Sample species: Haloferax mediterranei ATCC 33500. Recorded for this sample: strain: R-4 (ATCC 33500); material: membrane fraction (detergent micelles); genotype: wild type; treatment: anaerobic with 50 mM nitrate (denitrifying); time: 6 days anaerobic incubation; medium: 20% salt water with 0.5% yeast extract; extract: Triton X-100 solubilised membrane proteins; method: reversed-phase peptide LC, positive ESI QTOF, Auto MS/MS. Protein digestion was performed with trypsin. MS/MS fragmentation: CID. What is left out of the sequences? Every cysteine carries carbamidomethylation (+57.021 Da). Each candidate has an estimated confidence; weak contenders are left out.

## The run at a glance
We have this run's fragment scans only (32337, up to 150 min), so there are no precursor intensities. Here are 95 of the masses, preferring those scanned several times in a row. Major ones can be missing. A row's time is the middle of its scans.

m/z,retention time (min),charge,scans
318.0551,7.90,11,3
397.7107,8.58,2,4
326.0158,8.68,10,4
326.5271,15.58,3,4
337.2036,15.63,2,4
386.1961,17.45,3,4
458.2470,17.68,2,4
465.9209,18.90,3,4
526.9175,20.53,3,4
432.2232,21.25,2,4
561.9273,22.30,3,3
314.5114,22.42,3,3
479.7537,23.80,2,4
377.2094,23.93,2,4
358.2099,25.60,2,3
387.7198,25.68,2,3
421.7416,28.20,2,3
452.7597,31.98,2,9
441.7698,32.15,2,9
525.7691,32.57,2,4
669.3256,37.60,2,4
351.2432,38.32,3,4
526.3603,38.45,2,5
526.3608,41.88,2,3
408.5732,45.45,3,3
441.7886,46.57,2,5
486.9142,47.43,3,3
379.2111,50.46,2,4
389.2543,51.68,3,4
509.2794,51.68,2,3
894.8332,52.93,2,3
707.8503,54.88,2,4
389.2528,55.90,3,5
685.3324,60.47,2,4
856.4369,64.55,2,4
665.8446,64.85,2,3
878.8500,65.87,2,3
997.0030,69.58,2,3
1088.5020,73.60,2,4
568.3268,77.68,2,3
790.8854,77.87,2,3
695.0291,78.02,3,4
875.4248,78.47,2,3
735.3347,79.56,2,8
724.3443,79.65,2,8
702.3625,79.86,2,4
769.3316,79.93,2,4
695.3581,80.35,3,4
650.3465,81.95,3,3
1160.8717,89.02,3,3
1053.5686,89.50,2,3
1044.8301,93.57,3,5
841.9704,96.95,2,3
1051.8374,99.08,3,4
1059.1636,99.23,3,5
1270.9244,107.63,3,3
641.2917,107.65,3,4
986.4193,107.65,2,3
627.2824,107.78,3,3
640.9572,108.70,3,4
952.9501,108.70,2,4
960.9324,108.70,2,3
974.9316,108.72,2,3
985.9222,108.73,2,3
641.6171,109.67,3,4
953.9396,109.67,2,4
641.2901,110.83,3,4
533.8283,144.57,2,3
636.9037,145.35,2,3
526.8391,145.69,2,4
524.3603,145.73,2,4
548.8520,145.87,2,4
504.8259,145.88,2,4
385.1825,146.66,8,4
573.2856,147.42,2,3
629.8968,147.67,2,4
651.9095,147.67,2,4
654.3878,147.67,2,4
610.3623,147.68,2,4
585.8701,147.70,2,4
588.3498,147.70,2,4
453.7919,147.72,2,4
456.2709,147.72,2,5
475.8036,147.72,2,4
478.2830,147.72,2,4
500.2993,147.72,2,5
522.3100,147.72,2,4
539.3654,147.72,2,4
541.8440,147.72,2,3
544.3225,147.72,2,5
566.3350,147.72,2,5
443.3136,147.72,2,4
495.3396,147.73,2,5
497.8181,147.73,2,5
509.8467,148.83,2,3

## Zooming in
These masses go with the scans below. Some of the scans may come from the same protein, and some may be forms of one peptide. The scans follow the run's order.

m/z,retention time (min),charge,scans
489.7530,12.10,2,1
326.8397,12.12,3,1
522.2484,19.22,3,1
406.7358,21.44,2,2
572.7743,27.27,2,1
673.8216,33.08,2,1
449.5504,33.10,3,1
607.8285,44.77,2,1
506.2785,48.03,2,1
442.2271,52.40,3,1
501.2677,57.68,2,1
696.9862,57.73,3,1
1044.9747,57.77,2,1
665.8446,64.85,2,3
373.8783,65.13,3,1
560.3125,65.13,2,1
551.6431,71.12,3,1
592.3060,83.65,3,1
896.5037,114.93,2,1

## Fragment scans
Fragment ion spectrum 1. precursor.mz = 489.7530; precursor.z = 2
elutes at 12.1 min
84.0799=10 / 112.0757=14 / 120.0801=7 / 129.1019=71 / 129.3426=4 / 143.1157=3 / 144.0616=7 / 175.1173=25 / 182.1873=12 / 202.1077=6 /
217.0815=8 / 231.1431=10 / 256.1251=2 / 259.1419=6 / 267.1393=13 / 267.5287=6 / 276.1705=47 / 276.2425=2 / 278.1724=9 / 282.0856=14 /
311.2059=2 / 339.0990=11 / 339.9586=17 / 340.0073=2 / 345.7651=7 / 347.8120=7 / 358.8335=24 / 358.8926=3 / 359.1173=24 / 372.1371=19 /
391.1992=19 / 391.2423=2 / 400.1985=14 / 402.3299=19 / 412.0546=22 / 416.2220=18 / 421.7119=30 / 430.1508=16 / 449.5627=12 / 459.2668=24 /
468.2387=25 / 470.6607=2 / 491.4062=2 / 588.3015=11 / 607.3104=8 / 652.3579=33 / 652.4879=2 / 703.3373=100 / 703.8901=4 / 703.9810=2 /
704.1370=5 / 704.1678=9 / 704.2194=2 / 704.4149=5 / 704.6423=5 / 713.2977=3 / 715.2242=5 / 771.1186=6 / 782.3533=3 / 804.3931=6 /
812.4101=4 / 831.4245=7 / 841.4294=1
Fragment matches: 175.1173 (y1) | 459.2668 (y4) | 588.3015 (y5) | 703.3373 (y6) | 831.4245 (y7) | 416.2220 (y7 2+) | 276.1705 (b2) | 391.1992 (b3) | 804.3931 (b7) | 259.1419 (b2-NH3) | 359.1173 (internal DEN) | 84.0799 (immonium K-NH3) | 120.0801 (immonium F)
Rank 1: FKDENAVR (99%)
Protein: Dihydrolipoyl dehydrogenase (pdhD, I3R8Q9)

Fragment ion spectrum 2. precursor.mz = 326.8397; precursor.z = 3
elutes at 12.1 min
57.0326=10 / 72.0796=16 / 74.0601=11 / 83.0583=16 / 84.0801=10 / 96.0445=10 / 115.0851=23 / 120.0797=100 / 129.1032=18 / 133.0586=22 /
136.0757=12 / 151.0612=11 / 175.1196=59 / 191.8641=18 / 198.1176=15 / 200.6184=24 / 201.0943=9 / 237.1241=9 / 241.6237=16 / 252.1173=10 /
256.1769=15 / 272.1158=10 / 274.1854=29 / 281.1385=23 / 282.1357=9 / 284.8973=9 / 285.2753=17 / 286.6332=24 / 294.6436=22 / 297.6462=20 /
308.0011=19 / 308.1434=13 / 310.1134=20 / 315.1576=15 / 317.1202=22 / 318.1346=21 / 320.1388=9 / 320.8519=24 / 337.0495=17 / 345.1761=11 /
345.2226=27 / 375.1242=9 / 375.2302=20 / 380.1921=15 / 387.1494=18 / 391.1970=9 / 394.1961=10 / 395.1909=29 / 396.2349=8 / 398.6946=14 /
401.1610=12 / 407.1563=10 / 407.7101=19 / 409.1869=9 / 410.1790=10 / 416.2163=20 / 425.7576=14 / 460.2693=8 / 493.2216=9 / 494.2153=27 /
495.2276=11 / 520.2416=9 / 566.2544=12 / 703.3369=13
The same neutral mass as scan 1, at another charge and at about the same time. The peaks in common include scan 1's b3, y1, y6 and y7 2+.
Fragment matches: 175.1196 (y1) | 274.1854 (y2) | 345.2226 (y3) | 703.3369 (y6) | 416.2163 (y7 2+) | 391.1970 (b3) | 520.2416 (b4) | 256.1769 (y2-H2O) | 407.7101 (y7-NH3 2+) | 72.0796 (immonium V) | 84.0801 (immonium K-NH3) | 120.0797 (immonium F)
Rank 1: FKDENAVR (99%)
Protein: Dihydrolipoyl dehydrogenase (pdhD, I3R8Q9)

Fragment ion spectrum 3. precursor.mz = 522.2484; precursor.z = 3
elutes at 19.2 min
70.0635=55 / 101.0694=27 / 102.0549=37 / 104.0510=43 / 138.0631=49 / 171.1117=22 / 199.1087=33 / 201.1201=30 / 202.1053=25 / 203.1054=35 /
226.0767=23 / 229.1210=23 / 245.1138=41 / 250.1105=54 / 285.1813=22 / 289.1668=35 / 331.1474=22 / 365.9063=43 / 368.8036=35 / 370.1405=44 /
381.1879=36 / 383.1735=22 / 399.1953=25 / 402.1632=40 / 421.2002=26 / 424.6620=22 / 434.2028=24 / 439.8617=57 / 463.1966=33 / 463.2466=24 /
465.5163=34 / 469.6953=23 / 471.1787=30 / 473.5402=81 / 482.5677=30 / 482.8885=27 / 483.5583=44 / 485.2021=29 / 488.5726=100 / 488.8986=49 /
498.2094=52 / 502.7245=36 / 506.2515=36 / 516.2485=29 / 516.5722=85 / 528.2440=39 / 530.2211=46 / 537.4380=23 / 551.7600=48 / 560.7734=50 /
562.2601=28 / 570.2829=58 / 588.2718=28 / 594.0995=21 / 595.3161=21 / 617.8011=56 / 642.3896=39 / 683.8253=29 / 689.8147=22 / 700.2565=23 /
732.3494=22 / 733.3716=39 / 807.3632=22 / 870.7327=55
Fragment matches: 683.8253 (y12 2+) | 732.3494 (y13 2+) | 199.1087 (b2) | 528.2440 (b5) | 289.1668 (y5-H2O 2+) | 560.7734 (y10-H2O 2+) | 617.8011 (y11-H2O 2+) | 171.1117 (a2) | 516.2485 (prec-H2O 3+) | 516.5722 (prec-NH3 3+) | 70.0635 (immonium P) | 102.0549 (immonium E)
Rank 1: TPNNTPDETSHRPV (60%)
Protein: Alpha/beta hydrolase (mhpC, I3R7I6), if the peptide is right

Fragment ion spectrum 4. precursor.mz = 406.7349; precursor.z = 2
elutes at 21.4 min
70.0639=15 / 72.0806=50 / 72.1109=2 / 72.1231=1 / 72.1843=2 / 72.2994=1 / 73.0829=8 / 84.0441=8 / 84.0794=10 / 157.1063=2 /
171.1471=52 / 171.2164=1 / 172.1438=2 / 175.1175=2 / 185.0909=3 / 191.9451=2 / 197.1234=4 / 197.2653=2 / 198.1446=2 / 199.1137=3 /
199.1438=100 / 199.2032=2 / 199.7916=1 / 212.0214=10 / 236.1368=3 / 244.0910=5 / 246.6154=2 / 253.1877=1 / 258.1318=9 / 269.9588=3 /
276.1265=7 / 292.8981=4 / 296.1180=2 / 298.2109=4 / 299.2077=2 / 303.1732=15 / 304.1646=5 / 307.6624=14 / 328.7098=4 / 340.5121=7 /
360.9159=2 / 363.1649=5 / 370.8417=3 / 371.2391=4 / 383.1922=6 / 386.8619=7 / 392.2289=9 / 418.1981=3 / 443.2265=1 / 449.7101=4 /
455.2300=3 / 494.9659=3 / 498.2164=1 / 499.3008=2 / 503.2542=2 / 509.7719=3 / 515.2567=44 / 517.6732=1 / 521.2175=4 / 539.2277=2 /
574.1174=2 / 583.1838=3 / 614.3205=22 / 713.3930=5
Fragment matches: 175.1175 (y1) | 303.1732 (y2) | 418.1981 (y3) | 515.2567 (y4) | 258.1318 (y4 2+) | 614.3205 (y5) | 307.6624 (y5 2+) | 713.3930 (y6) | 199.1438 (b2) | 298.2109 (b3) | 157.1063 (y1-H2O) | 171.1471 (a2) | 244.0910 (internal DQ) | 70.0639 (immonium P) | 72.0806 (immonium V) | 84.0441 (immonium Q-NH3)
Rank 1: VVVPDQR (99%)
Protein: Alpha/beta hydrolase (mhpC, I3R7I6)

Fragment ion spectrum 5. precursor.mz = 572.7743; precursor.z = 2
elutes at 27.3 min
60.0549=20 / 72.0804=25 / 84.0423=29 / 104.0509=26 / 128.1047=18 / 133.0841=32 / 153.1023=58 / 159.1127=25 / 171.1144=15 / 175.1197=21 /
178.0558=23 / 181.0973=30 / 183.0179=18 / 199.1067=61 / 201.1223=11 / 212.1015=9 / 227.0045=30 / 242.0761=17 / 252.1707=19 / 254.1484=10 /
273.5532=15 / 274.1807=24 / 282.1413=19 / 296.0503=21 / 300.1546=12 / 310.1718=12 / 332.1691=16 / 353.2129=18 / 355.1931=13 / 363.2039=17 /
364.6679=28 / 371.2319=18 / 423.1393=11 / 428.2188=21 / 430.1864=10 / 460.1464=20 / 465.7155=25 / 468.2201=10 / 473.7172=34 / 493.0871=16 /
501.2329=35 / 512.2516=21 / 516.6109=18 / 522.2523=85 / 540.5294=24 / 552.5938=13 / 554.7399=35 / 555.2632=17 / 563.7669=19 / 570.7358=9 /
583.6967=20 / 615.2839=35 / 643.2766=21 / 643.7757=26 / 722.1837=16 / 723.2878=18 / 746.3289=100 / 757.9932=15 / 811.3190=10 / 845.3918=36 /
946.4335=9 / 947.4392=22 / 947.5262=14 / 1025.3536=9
Fragment matches: 175.1197 (y1) | 501.2329 (y4) | 615.2839 (y5) | 746.3289 (y6) | 845.3918 (y7) | 946.4335 (y8) | 473.7172 (y8 2+) | 522.2523 (y9 2+) | 199.1067 (b2) | 300.1546 (b3) | 364.6679 (y6-H2O 2+) | 181.0973 (b2-H2O) | 282.1413 (b3-H2O) | 512.2516 (b5-H2O) | 171.1144 (a2) | 563.7669 (prec-H2O 2+) | 201.1223 (internal TV) | 212.1015 (internal NP) | 72.0804 (immonium V) | 104.0509 (immonium M)
Rank 1: TPTVMNPNDR (99%)
Protein: Electron transfer flavoprotein beta subunit (etfB2, I3R857)

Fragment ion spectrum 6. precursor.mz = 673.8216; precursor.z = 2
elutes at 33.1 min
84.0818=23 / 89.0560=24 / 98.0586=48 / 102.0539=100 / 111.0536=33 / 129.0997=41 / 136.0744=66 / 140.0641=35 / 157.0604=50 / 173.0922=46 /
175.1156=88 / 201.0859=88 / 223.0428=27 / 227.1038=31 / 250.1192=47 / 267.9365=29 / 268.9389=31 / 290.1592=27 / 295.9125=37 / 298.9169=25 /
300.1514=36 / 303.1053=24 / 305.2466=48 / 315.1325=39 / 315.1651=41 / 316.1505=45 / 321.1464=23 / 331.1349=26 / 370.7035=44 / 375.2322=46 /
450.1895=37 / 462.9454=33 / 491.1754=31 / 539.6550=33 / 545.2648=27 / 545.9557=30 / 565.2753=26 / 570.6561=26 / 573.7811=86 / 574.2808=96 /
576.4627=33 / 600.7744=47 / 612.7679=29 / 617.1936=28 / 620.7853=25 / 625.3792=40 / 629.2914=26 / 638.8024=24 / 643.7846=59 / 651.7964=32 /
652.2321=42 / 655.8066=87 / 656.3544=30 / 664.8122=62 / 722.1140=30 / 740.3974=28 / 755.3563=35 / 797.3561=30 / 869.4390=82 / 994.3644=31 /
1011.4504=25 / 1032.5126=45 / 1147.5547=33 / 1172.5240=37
Fragment matches: 175.1156 (y1) | 375.2322 (y3) | 625.3792 (y5) | 740.3974 (y6) | 370.7035 (y6 2+) | 869.4390 (y7) | 1032.5126 (y8) | 573.7811 (y9 2+) | 201.0859 (b2) | 315.1325 (b3) | 1172.5240 (b10) | 565.2753 (y9-NH3 2+) | 629.2914 (y10-H2O 2+) | 173.0922 (a2) | 664.8122 (prec-H2O 2+) | 102.0539 (immonium E) | 136.0744 (immonium Y) | 574.2808 (y9 2+ 13C)
Rank 1: AENYEDHLTVR (99%)
Protein: Electron transfer flavoprotein beta subunit (etfB2, I3R857)

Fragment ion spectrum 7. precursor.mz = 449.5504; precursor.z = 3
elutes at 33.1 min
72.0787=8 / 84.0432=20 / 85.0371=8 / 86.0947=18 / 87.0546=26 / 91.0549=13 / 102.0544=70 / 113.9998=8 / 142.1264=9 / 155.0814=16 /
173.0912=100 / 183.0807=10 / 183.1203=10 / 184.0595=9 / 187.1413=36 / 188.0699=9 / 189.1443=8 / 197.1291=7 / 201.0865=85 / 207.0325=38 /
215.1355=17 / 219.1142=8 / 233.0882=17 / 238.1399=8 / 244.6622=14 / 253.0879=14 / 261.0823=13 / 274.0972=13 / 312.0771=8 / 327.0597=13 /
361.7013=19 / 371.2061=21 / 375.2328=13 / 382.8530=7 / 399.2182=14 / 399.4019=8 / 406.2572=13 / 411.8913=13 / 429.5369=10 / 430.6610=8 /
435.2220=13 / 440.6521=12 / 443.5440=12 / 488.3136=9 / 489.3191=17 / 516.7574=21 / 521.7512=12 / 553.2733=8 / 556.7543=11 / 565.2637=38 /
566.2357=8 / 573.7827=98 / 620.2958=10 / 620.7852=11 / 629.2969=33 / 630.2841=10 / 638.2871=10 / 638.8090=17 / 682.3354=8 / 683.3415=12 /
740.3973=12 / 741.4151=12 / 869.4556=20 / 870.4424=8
Same neutral mass as scan 6, in a different charge state and at about the same time. The peaks in common include that scan's b2, y3, y6, y7 and y9 2+.
Fragment matches: 375.2328 (y3) | 488.3136 (y4) | 244.6622 (y4 2+) | 740.3973 (y6) | 869.4556 (y7) | 435.2220 (y7 2+) | 516.7574 (y8 2+) | 573.7827 (y9 2+) | 382.8530 (y9 3+) | 201.0865 (b2) | 361.7013 (y6-H2O 2+) | 565.2637 (y9-NH3 2+) | 629.2969 (y10-H2O 2+) | 173.0912 (a2) | 443.5440 (prec-H2O 3+) | 72.0787 (immonium V) | 84.0432 (immonium E-H2O) | 86.0947 (immonium L/I) | 87.0546 (immonium N) | 102.0544 (immonium E)
Rank 1: AENYEDHLTVR (99%)
Protein: Electron transfer flavoprotein beta subunit (etfB2, I3R857)

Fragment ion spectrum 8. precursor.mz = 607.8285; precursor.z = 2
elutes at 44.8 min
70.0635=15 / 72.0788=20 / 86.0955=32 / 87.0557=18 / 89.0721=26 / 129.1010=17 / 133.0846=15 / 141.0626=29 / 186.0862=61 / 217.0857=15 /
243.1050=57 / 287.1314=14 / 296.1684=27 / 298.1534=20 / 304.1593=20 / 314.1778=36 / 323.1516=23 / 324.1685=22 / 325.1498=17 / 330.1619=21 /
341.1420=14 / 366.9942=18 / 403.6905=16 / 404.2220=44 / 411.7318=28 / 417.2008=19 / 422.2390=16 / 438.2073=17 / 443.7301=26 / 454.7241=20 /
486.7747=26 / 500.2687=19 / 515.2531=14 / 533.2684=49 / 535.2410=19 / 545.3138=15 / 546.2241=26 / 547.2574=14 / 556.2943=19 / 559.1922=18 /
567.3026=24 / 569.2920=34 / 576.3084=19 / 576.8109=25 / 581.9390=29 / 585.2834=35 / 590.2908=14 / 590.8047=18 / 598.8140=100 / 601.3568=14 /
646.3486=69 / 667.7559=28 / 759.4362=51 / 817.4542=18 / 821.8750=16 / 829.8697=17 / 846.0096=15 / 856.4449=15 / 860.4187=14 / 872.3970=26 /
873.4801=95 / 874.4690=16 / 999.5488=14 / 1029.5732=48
Fragment matches: 404.2220 (y4) | 533.2684 (y5) | 646.3486 (y6) | 759.4362 (y7) | 873.4801 (y8) | 486.7747 (y9 2+) | 1029.5732 (y10) | 186.0862 (b2) | 243.1050 (b3) | 569.2920 (b6) | 515.2531 (y5-H2O) | 856.4449 (y8-NH3) | 324.1685 (b4-H2O) | 325.1498 (b4-NH3) | 438.2073 (b5-H2O) | 598.8140 (prec-H2O 2+) | 72.0788 (immonium V) | 86.0955 (immonium L/I) | 87.0557 (immonium N)
Rank 1: ANGVNLIEGTAR (99%)
Protein: Dihydrolipoyl dehydrogenase (pdhD, I3R8Q9)

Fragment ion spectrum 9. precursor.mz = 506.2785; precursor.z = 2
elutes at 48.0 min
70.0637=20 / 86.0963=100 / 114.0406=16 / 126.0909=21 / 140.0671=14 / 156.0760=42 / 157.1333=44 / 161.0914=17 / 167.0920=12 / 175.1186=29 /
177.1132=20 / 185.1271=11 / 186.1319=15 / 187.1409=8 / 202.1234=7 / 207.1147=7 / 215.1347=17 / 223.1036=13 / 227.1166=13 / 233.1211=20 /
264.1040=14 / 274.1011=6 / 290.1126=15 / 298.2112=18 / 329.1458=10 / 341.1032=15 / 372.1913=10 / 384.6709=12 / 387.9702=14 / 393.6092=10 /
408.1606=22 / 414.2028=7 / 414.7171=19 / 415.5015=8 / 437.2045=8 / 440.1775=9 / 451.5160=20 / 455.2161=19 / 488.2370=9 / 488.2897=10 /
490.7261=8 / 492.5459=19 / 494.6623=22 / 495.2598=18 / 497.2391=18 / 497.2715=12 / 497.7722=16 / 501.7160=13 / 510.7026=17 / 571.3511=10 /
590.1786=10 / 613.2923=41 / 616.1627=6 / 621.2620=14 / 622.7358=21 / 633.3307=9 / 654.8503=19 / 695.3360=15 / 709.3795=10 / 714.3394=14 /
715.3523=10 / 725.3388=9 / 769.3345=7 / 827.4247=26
Fragment matches: 156.0760 (y1) | 227.1166 (y2) | 613.2923 (y6) | 714.3394 (y7) | 827.4247 (y8) | 185.1271 (b2) | 298.2112 (b3) | 157.1333 (a2) | 497.2715 (prec-H2O 2+) | 274.1011 (internal SAD) | 86.0963 (immonium L/I)
Rank 1: ALITSADLAH (99%)
Protein: Dihydrolipoyl dehydrogenase (pdhD, I3R8Q9)

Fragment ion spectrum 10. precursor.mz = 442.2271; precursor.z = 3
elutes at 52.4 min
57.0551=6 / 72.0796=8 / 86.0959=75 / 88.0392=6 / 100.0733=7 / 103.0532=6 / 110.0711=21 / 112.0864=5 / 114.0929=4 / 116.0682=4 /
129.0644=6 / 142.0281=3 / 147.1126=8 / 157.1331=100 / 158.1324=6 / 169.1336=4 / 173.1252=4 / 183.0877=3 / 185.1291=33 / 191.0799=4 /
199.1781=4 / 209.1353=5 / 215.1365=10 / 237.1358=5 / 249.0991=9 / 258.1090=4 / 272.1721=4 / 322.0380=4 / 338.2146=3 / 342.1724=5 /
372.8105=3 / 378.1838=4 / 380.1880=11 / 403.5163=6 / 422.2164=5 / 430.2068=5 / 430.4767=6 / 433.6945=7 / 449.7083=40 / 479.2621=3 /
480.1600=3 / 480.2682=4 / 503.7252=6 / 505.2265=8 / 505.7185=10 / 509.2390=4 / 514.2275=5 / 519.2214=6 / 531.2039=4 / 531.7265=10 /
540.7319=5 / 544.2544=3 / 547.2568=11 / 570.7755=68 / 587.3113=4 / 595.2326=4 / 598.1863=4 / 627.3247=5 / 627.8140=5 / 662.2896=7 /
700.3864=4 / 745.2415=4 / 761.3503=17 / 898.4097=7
Fragment matches: 547.2568 (y4) | 662.2896 (y5) | 761.3503 (y6) | 898.4097 (y7) | 449.7083 (y7 2+) | 514.2275 (y8 2+) | 570.7755 (y9 2+) | 627.3247 (y10 2+) | 185.1291 (b2) | 505.2265 (y8-H2O 2+) | 505.7185 (y8-NH3 2+) | 157.1331 (a2) | 380.1880 (internal IEH) | 72.0796 (immonium V) | 86.0959 (immonium L/I) | 88.0392 (immonium D) | 110.0711 (immonium H) | 112.0864 (immonium R-NH3)
Rank 1: AIIEHVDDAWR (99%)
Protein: Alpha/beta hydrolase (mhpC, I3R7I6)

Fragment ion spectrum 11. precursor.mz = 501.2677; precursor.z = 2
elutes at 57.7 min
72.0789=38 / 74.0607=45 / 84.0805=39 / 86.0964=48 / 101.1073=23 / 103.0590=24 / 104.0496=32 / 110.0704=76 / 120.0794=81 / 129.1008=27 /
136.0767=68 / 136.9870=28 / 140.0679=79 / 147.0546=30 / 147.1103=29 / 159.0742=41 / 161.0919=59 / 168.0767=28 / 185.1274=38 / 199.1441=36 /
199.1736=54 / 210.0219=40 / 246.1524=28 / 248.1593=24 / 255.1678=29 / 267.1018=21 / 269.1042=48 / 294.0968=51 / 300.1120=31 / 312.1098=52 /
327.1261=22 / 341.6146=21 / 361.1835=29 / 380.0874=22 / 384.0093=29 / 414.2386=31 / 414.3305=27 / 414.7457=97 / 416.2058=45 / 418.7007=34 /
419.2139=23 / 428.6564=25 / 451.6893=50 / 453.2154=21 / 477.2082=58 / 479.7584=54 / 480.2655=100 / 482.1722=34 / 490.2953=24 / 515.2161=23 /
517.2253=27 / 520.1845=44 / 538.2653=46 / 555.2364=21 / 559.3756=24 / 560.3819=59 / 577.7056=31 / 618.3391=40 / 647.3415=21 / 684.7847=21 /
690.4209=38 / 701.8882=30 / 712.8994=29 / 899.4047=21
Fragment matches: 147.1103 (y1) | 248.1593 (y2) | 559.3756 (y5) | 690.4209 (y6) | 414.2386 (y7 2+) | 312.1098 (b2) | 129.1008 (y1-H2O) | 294.0968 (b2-H2O) | 419.2139 (b7-H2O 2+) | 147.0546 (a1) | 72.0789 (immonium V) | 84.0805 (immonium K-NH3) | 86.0964 (immonium L/I) | 101.1073 (immonium K) | 104.0496 (immonium M) | 110.0704 (immonium H)
Rank 1: [Carbamyl]-MHMVVLTK (50%)
Protein: Electron transfer flavoprotein beta subunit (etfB2, I3R857), if the peptide is right

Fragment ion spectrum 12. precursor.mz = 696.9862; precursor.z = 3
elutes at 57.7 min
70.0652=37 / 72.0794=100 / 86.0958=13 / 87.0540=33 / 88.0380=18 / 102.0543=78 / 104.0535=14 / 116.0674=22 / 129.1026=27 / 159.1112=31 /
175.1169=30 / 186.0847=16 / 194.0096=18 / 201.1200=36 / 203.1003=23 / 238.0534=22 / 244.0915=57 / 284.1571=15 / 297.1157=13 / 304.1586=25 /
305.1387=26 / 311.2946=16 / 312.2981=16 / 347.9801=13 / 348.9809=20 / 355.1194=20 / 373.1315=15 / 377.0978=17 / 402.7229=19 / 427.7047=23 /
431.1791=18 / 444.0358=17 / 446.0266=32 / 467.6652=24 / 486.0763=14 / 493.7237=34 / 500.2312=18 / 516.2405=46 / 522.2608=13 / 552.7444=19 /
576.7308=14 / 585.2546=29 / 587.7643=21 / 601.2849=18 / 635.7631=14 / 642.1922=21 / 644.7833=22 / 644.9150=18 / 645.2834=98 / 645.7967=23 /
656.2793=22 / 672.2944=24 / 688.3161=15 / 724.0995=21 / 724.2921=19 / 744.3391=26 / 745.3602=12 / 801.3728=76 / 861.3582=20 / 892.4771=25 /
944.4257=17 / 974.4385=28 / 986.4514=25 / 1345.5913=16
Fragment matches: 175.1169 (y1) | 304.1586 (y2) | 516.2405 (y4) | 645.2834 (y5) | 744.3391 (y6) | 801.3728 (y7) | 986.4514 (y9) | 493.7237 (y9 2+) | 284.1571 (b3) | 500.2312 (b5) | 601.2849 (b6) | 861.3582 (b8) | 974.4385 (b9) | 1345.5913 (b13) | 427.7047 (y8-H2O 2+) | 944.4257 (y17-NH3 2+) | 186.0847 (internal NA) | 201.1200 (internal VT) | 244.0915 (internal EN) | 70.0652 (immonium P) | 72.0794 (immonium V) | 86.0958 (immonium L/I) | 87.0540 (immonium N) | 88.0380 (immonium D) | 102.0543 (immonium E) | 104.0535 (immonium M)
Rank 1: SPVTDTMEIENAGVEPDER (99%)
Protein: Dihydrolipoyl dehydrogenase (pdhD, I3R8Q9)

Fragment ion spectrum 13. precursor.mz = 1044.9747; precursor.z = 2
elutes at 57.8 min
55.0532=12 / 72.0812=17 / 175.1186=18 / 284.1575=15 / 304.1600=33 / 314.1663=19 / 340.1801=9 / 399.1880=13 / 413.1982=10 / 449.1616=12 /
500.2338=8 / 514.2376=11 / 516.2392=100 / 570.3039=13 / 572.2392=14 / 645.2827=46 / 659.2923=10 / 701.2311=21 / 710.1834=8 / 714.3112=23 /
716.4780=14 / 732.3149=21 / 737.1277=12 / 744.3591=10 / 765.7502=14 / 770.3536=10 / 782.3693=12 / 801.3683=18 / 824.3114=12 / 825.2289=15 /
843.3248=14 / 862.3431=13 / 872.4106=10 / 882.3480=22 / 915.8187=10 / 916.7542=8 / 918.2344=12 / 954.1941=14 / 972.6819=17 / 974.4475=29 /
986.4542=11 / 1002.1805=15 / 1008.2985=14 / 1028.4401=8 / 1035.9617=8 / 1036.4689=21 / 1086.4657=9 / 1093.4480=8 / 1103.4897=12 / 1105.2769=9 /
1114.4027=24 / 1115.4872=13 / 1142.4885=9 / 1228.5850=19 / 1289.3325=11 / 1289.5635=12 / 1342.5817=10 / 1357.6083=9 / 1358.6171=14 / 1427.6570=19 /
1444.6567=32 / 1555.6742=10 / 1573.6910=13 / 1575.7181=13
Same neutral mass as scan 12, at another charge and at about the same time. Shared peaks include that scan's b5, b9, y1, y2, y4, y5, y7 and y9.
Fragment matches: 175.1186 (y1) | 304.1600 (y2) | 516.2392 (y4) | 645.2827 (y5) | 744.3591 (y6) | 801.3683 (y7) | 872.4106 (y8) | 986.4542 (y9) | 1115.4872 (y10) | 1228.5850 (y11) | 1357.6083 (y12) | 284.1575 (b3) | 500.2338 (b5) | 732.3149 (b7) | 974.4475 (b9) | 1103.4897 (b10) | 1444.6567 (b14) | 1573.6910 (b15) | 714.3112 (b7-H2O) | 1427.6570 (b14-NH3) | 1555.6742 (b15-H2O) | 1035.9617 (prec-H2O 2+) | 1036.4689 (prec-NH3 2+) | 72.0812 (immonium V) | 1358.6171 (y12 13C)
Rank 1: SPVTDTMEIENAGVEPDER (99%)
Protein: Dihydrolipoyl dehydrogenase (pdhD, I3R8Q9)

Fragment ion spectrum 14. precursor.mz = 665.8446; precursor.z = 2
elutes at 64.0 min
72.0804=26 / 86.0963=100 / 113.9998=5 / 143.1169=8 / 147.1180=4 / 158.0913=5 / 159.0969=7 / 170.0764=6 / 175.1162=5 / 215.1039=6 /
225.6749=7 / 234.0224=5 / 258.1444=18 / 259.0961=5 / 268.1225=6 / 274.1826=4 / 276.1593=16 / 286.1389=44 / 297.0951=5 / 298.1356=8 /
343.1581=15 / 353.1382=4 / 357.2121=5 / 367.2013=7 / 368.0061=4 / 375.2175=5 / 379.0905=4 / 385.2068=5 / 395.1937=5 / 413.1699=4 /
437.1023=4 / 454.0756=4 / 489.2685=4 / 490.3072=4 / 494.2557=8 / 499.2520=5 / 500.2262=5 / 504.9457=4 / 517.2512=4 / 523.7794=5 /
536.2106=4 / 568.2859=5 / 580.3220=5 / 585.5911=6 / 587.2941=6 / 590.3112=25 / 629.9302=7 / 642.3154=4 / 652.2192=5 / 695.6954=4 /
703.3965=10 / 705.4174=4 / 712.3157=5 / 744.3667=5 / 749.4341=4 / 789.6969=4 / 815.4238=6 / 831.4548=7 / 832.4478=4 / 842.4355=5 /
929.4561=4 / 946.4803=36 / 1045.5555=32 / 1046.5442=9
Fragment matches: 276.1593 (y2) | 375.2175 (y3) | 489.2685 (y5) | 590.3112 (y6) | 703.3965 (y7) | 831.4548 (y8) | 946.4803 (y9) | 1045.5555 (y10) | 286.1389 (b3) | 385.2068 (b4) | 500.2262 (b5) | 842.4355 (b8) | 357.2121 (y3-H2O) | 929.4561 (y9-NH3) | 367.2013 (b4-H2O) | 258.1444 (a3) | 215.1039 (internal VD) | 343.1581 (internal VDQ) | 72.0804 (immonium V) | 86.0963 (immonium L/I)
Rank 1: DGIVDQLTGGVEK (99%)
Protein: Dihydrolipoyl dehydrogenase (pdhD, I3R8Q9)

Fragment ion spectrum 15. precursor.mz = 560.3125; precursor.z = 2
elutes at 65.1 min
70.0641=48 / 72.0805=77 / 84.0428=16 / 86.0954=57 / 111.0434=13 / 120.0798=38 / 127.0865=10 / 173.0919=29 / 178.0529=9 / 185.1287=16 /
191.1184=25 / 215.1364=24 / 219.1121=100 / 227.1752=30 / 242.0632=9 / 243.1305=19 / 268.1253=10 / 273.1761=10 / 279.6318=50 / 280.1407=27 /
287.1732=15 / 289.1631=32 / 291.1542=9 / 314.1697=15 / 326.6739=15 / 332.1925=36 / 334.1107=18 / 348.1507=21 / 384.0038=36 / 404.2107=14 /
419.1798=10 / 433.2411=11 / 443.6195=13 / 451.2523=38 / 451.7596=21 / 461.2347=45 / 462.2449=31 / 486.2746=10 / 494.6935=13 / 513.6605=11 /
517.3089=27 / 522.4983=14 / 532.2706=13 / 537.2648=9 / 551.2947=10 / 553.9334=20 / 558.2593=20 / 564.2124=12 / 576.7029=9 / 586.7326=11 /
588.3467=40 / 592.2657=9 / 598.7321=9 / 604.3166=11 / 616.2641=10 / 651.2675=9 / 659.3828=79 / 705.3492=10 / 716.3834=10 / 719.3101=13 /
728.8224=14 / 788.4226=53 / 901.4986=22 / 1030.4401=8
Fragment matches: 517.3089 (y4) | 588.3467 (y5) | 659.3828 (y6) | 788.4226 (y7) | 901.4986 (y8) | 451.2523 (y8 2+) | 219.1121 (b2) | 332.1925 (b3) | 461.2347 (b4) | 532.2706 (b5) | 716.3834 (b7) | 191.1184 (a2) | 433.2411 (a4) | 551.2947 (prec-H2O 2+) | 314.1697 (internal ALE) | 84.0428 (immonium E-H2O) | 86.0954 (immonium L/I) | 120.0798 (immonium F)
Rank 1: FALEAALQTR (99%)
Protein: Electron transfer flavoprotein beta subunit (etfB2, I3R857)

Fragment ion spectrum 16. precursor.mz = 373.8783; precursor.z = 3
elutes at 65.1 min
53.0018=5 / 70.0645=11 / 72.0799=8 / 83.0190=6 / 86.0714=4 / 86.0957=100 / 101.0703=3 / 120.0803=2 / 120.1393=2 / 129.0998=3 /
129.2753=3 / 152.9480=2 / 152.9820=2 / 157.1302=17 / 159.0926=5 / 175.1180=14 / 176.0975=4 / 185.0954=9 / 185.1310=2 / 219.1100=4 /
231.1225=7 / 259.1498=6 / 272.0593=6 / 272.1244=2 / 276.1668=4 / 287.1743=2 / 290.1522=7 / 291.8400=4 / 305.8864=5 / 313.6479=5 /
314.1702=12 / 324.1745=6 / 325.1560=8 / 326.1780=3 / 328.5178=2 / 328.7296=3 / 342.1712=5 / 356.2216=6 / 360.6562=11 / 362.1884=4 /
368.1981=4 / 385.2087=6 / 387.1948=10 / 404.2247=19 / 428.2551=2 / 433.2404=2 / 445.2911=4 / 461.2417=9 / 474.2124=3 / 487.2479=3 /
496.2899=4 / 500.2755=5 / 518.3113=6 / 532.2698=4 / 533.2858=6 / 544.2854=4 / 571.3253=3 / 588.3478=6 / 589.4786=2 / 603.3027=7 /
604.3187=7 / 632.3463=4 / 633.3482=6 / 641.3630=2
Same neutral mass as scan 15, in a different charge state and at about the same time. The peaks in common include scan 15's b2, b4, b5 and y5.
Fragment matches: 175.1180 (y1) | 276.1668 (y2) | 404.2247 (y3) | 588.3478 (y5) | 219.1100 (b2) | 461.2417 (b4) | 532.2698 (b5) | 603.3027 (b6) | 387.1948 (y3-NH3) | 500.2755 (y4-NH3) | 571.3253 (y5-NH3) | 641.3630 (y6-H2O) | 433.2404 (a4) | 368.1981 (prec-NH3 3+) | 272.1244 (internal EAA) | 314.1702 (internal ALE) | 385.2087 (internal ALEA) | 86.0957 (immonium L/I) | 101.0703 (immonium Q) | 120.0803 (immonium F)
Rank 1: FALEAALQTR (99%)
Protein: Electron transfer flavoprotein beta subunit (etfB2, I3R857)

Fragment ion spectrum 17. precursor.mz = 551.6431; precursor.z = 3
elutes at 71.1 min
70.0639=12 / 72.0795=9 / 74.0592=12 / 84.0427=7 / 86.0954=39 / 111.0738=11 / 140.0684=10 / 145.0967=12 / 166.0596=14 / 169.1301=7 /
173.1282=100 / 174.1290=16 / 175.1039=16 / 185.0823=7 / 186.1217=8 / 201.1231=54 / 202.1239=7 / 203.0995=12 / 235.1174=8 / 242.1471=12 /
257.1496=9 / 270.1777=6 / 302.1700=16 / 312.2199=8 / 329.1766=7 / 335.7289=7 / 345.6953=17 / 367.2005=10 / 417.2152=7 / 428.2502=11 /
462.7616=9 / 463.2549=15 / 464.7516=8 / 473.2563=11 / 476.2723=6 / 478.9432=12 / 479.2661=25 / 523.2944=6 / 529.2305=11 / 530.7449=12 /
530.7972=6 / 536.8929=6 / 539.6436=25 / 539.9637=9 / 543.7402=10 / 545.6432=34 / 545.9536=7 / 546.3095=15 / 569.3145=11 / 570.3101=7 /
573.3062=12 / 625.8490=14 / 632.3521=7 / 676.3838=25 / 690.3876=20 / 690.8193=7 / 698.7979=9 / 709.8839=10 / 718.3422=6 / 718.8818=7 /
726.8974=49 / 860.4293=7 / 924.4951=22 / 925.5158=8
Fragment matches: 690.3876 (y6) | 345.6953 (y6 2+) | 924.4951 (y8) | 462.7616 (y8 2+) | 569.3145 (y10 2+) | 625.8490 (y11 2+) | 676.3838 (y12 2+) | 726.8974 (y13 2+) | 201.1231 (b2) | 302.1700 (b3) | 530.7972 (b10 2+) | 473.2563 (b9-H2O 2+) | 173.1282 (a2) | 545.6432 (prec-H2O 3+) | 235.1174 (internal PH) | 428.2502 (internal TINV) | 70.0639 (immonium P) | 72.0795 (immonium V) | 74.0592 (immonium T) | 86.0954 (immonium L/I) | 202.1239 (b2 13C)
Rank 1: SLTTINVPHPTVFAR (99%)
Protein: Alpha/beta hydrolase (mhpC, I3R7I6)

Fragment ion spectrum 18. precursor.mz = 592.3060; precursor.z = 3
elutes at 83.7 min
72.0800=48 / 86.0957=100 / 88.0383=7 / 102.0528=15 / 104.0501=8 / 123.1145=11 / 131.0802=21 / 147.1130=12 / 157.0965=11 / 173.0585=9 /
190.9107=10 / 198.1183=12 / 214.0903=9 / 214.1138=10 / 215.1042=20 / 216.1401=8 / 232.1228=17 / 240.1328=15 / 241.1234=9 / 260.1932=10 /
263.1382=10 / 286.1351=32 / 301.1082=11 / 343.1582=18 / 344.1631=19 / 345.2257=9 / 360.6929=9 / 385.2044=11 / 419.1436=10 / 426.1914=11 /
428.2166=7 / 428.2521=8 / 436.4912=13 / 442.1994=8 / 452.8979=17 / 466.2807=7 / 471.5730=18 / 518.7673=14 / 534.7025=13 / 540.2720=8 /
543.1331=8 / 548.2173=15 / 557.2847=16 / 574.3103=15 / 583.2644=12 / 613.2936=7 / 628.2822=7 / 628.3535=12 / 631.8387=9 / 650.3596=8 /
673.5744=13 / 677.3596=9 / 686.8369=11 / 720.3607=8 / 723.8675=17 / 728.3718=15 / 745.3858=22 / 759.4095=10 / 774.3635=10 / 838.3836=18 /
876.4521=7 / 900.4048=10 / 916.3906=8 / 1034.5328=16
Fragment matches: 147.1130 (y1) | 720.3607 (y5) | 360.6929 (y5 2+) | 876.4521 (y7) | 1034.5328 (y9) | 574.3103 (y10 2+) | 745.3858 (y13 2+) | 173.0585 (b2) | 286.1351 (b3) | 385.2044 (b4) | 628.2822 (b6) | 686.8369 (y12-H2O 2+) | 88.0383 (a1) | 343.1582 (internal VDQ) | 72.0800 (immonium V) | 86.0957 (immonium L/I)
Rank 1: DGIVDQLTGGVEK[Carbamyl]LCK (40%) / DGIVDQLTGGVEKLCK[Carbamyl] (20%)
The doubt is over which residue is modified.
Protein: Dihydrolipoyl dehydrogenase (pdhD, I3R8Q9), if the peptide is right

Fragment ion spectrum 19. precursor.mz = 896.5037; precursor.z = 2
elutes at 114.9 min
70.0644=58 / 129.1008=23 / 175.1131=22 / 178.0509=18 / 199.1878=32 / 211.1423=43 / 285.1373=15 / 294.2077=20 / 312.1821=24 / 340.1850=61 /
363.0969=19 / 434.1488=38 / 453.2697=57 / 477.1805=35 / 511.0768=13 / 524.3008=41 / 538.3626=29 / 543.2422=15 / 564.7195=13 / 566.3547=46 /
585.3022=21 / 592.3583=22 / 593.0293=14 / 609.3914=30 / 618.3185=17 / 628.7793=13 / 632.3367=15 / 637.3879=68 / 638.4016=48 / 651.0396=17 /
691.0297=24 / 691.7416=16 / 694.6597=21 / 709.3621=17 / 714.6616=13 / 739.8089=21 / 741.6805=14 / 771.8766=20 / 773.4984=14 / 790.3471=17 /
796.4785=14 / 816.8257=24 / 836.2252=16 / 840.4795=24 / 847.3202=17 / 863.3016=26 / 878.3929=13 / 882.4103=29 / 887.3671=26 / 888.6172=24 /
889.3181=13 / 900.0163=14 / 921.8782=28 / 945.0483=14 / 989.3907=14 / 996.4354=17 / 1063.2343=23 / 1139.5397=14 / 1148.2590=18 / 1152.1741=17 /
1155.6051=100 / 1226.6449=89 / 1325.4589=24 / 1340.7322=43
Fragment matches: 1155.6051 (y10) | 1226.6449 (y11) | 211.1423 (b2) | 340.1850 (b3) | 453.2697 (b4) | 566.3547 (b5) | 637.3879 (b6) | 609.3914 (a6) | 524.3008 (internal PELIA) | 70.0644 (immonium P)
Rank 1: LPELIAPLGDWAVLER (90%)
Protein: Alpha/beta hydrolase (mhpC, I3R7I6)

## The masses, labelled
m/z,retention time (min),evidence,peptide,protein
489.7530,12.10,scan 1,FKDENAVR,pdhD
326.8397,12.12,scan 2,FKDENAVR,pdhD
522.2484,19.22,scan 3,TPNNTPDETSHRPV (uncertain),"mhpC, if the peptide is right"
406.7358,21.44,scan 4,VVVPDQR,mhpC
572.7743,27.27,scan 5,TPTVMNPNDR,etfB2
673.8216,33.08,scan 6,AENYEDHLTVR,etfB2
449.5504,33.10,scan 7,AENYEDHLTVR,etfB2
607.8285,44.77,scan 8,ANGVNLIEGTAR,pdhD
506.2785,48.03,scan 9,ALITSADLAH,pdhD
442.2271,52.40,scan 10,AIIEHVDDAWR,mhpC
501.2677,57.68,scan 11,[Carbamyl]-MHMVVLTK (only a guess),"etfB2, if the peptide is right"
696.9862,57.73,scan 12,SPVTDTMEIENAGVEPDER,pdhD
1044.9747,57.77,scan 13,SPVTDTMEIENAGVEPDER,pdhD
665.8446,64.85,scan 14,DGIVDQLTGGVEK,pdhD
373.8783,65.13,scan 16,FALEAALQTR,etfB2
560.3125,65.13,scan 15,FALEAALQTR,etfB2
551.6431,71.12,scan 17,SLTTINVPHPTVFAR,mhpC
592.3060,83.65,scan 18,DGIVDQLTGGVEK[Carbamyl]LCK (only a guess),"pdhD, if the peptide is right"
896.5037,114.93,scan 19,LPELIAPLGDWAVLER,mhpC

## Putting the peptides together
- Scans 1, 2, 8, 9, 12, 13 and 14: 5 peptides of Dihydrolipoyl dehydrogenase (pdhD, I3R8Q9). These scans cover residues 57-66, 92-104, 108-127 and 279-297 of its 475 residues. Scan 18 may belong here too.
- Scans 4, 10, 17 and 19: 4 peptides of Alpha/beta hydrolase (mhpC, I3R7I6). These scans cover residues 70-76, 136-150, 173-188 and 292-302 of its 316 residues. Scan 3 may belong here too.
- Scans 5, 6, 7, 15 and 16: 3 peptides of Electron transfer flavoprotein beta subunit (etfB2, I3R857). These scans cover residues 31-50 and 212-222 of its 290 residues. Scan 11 may belong here too.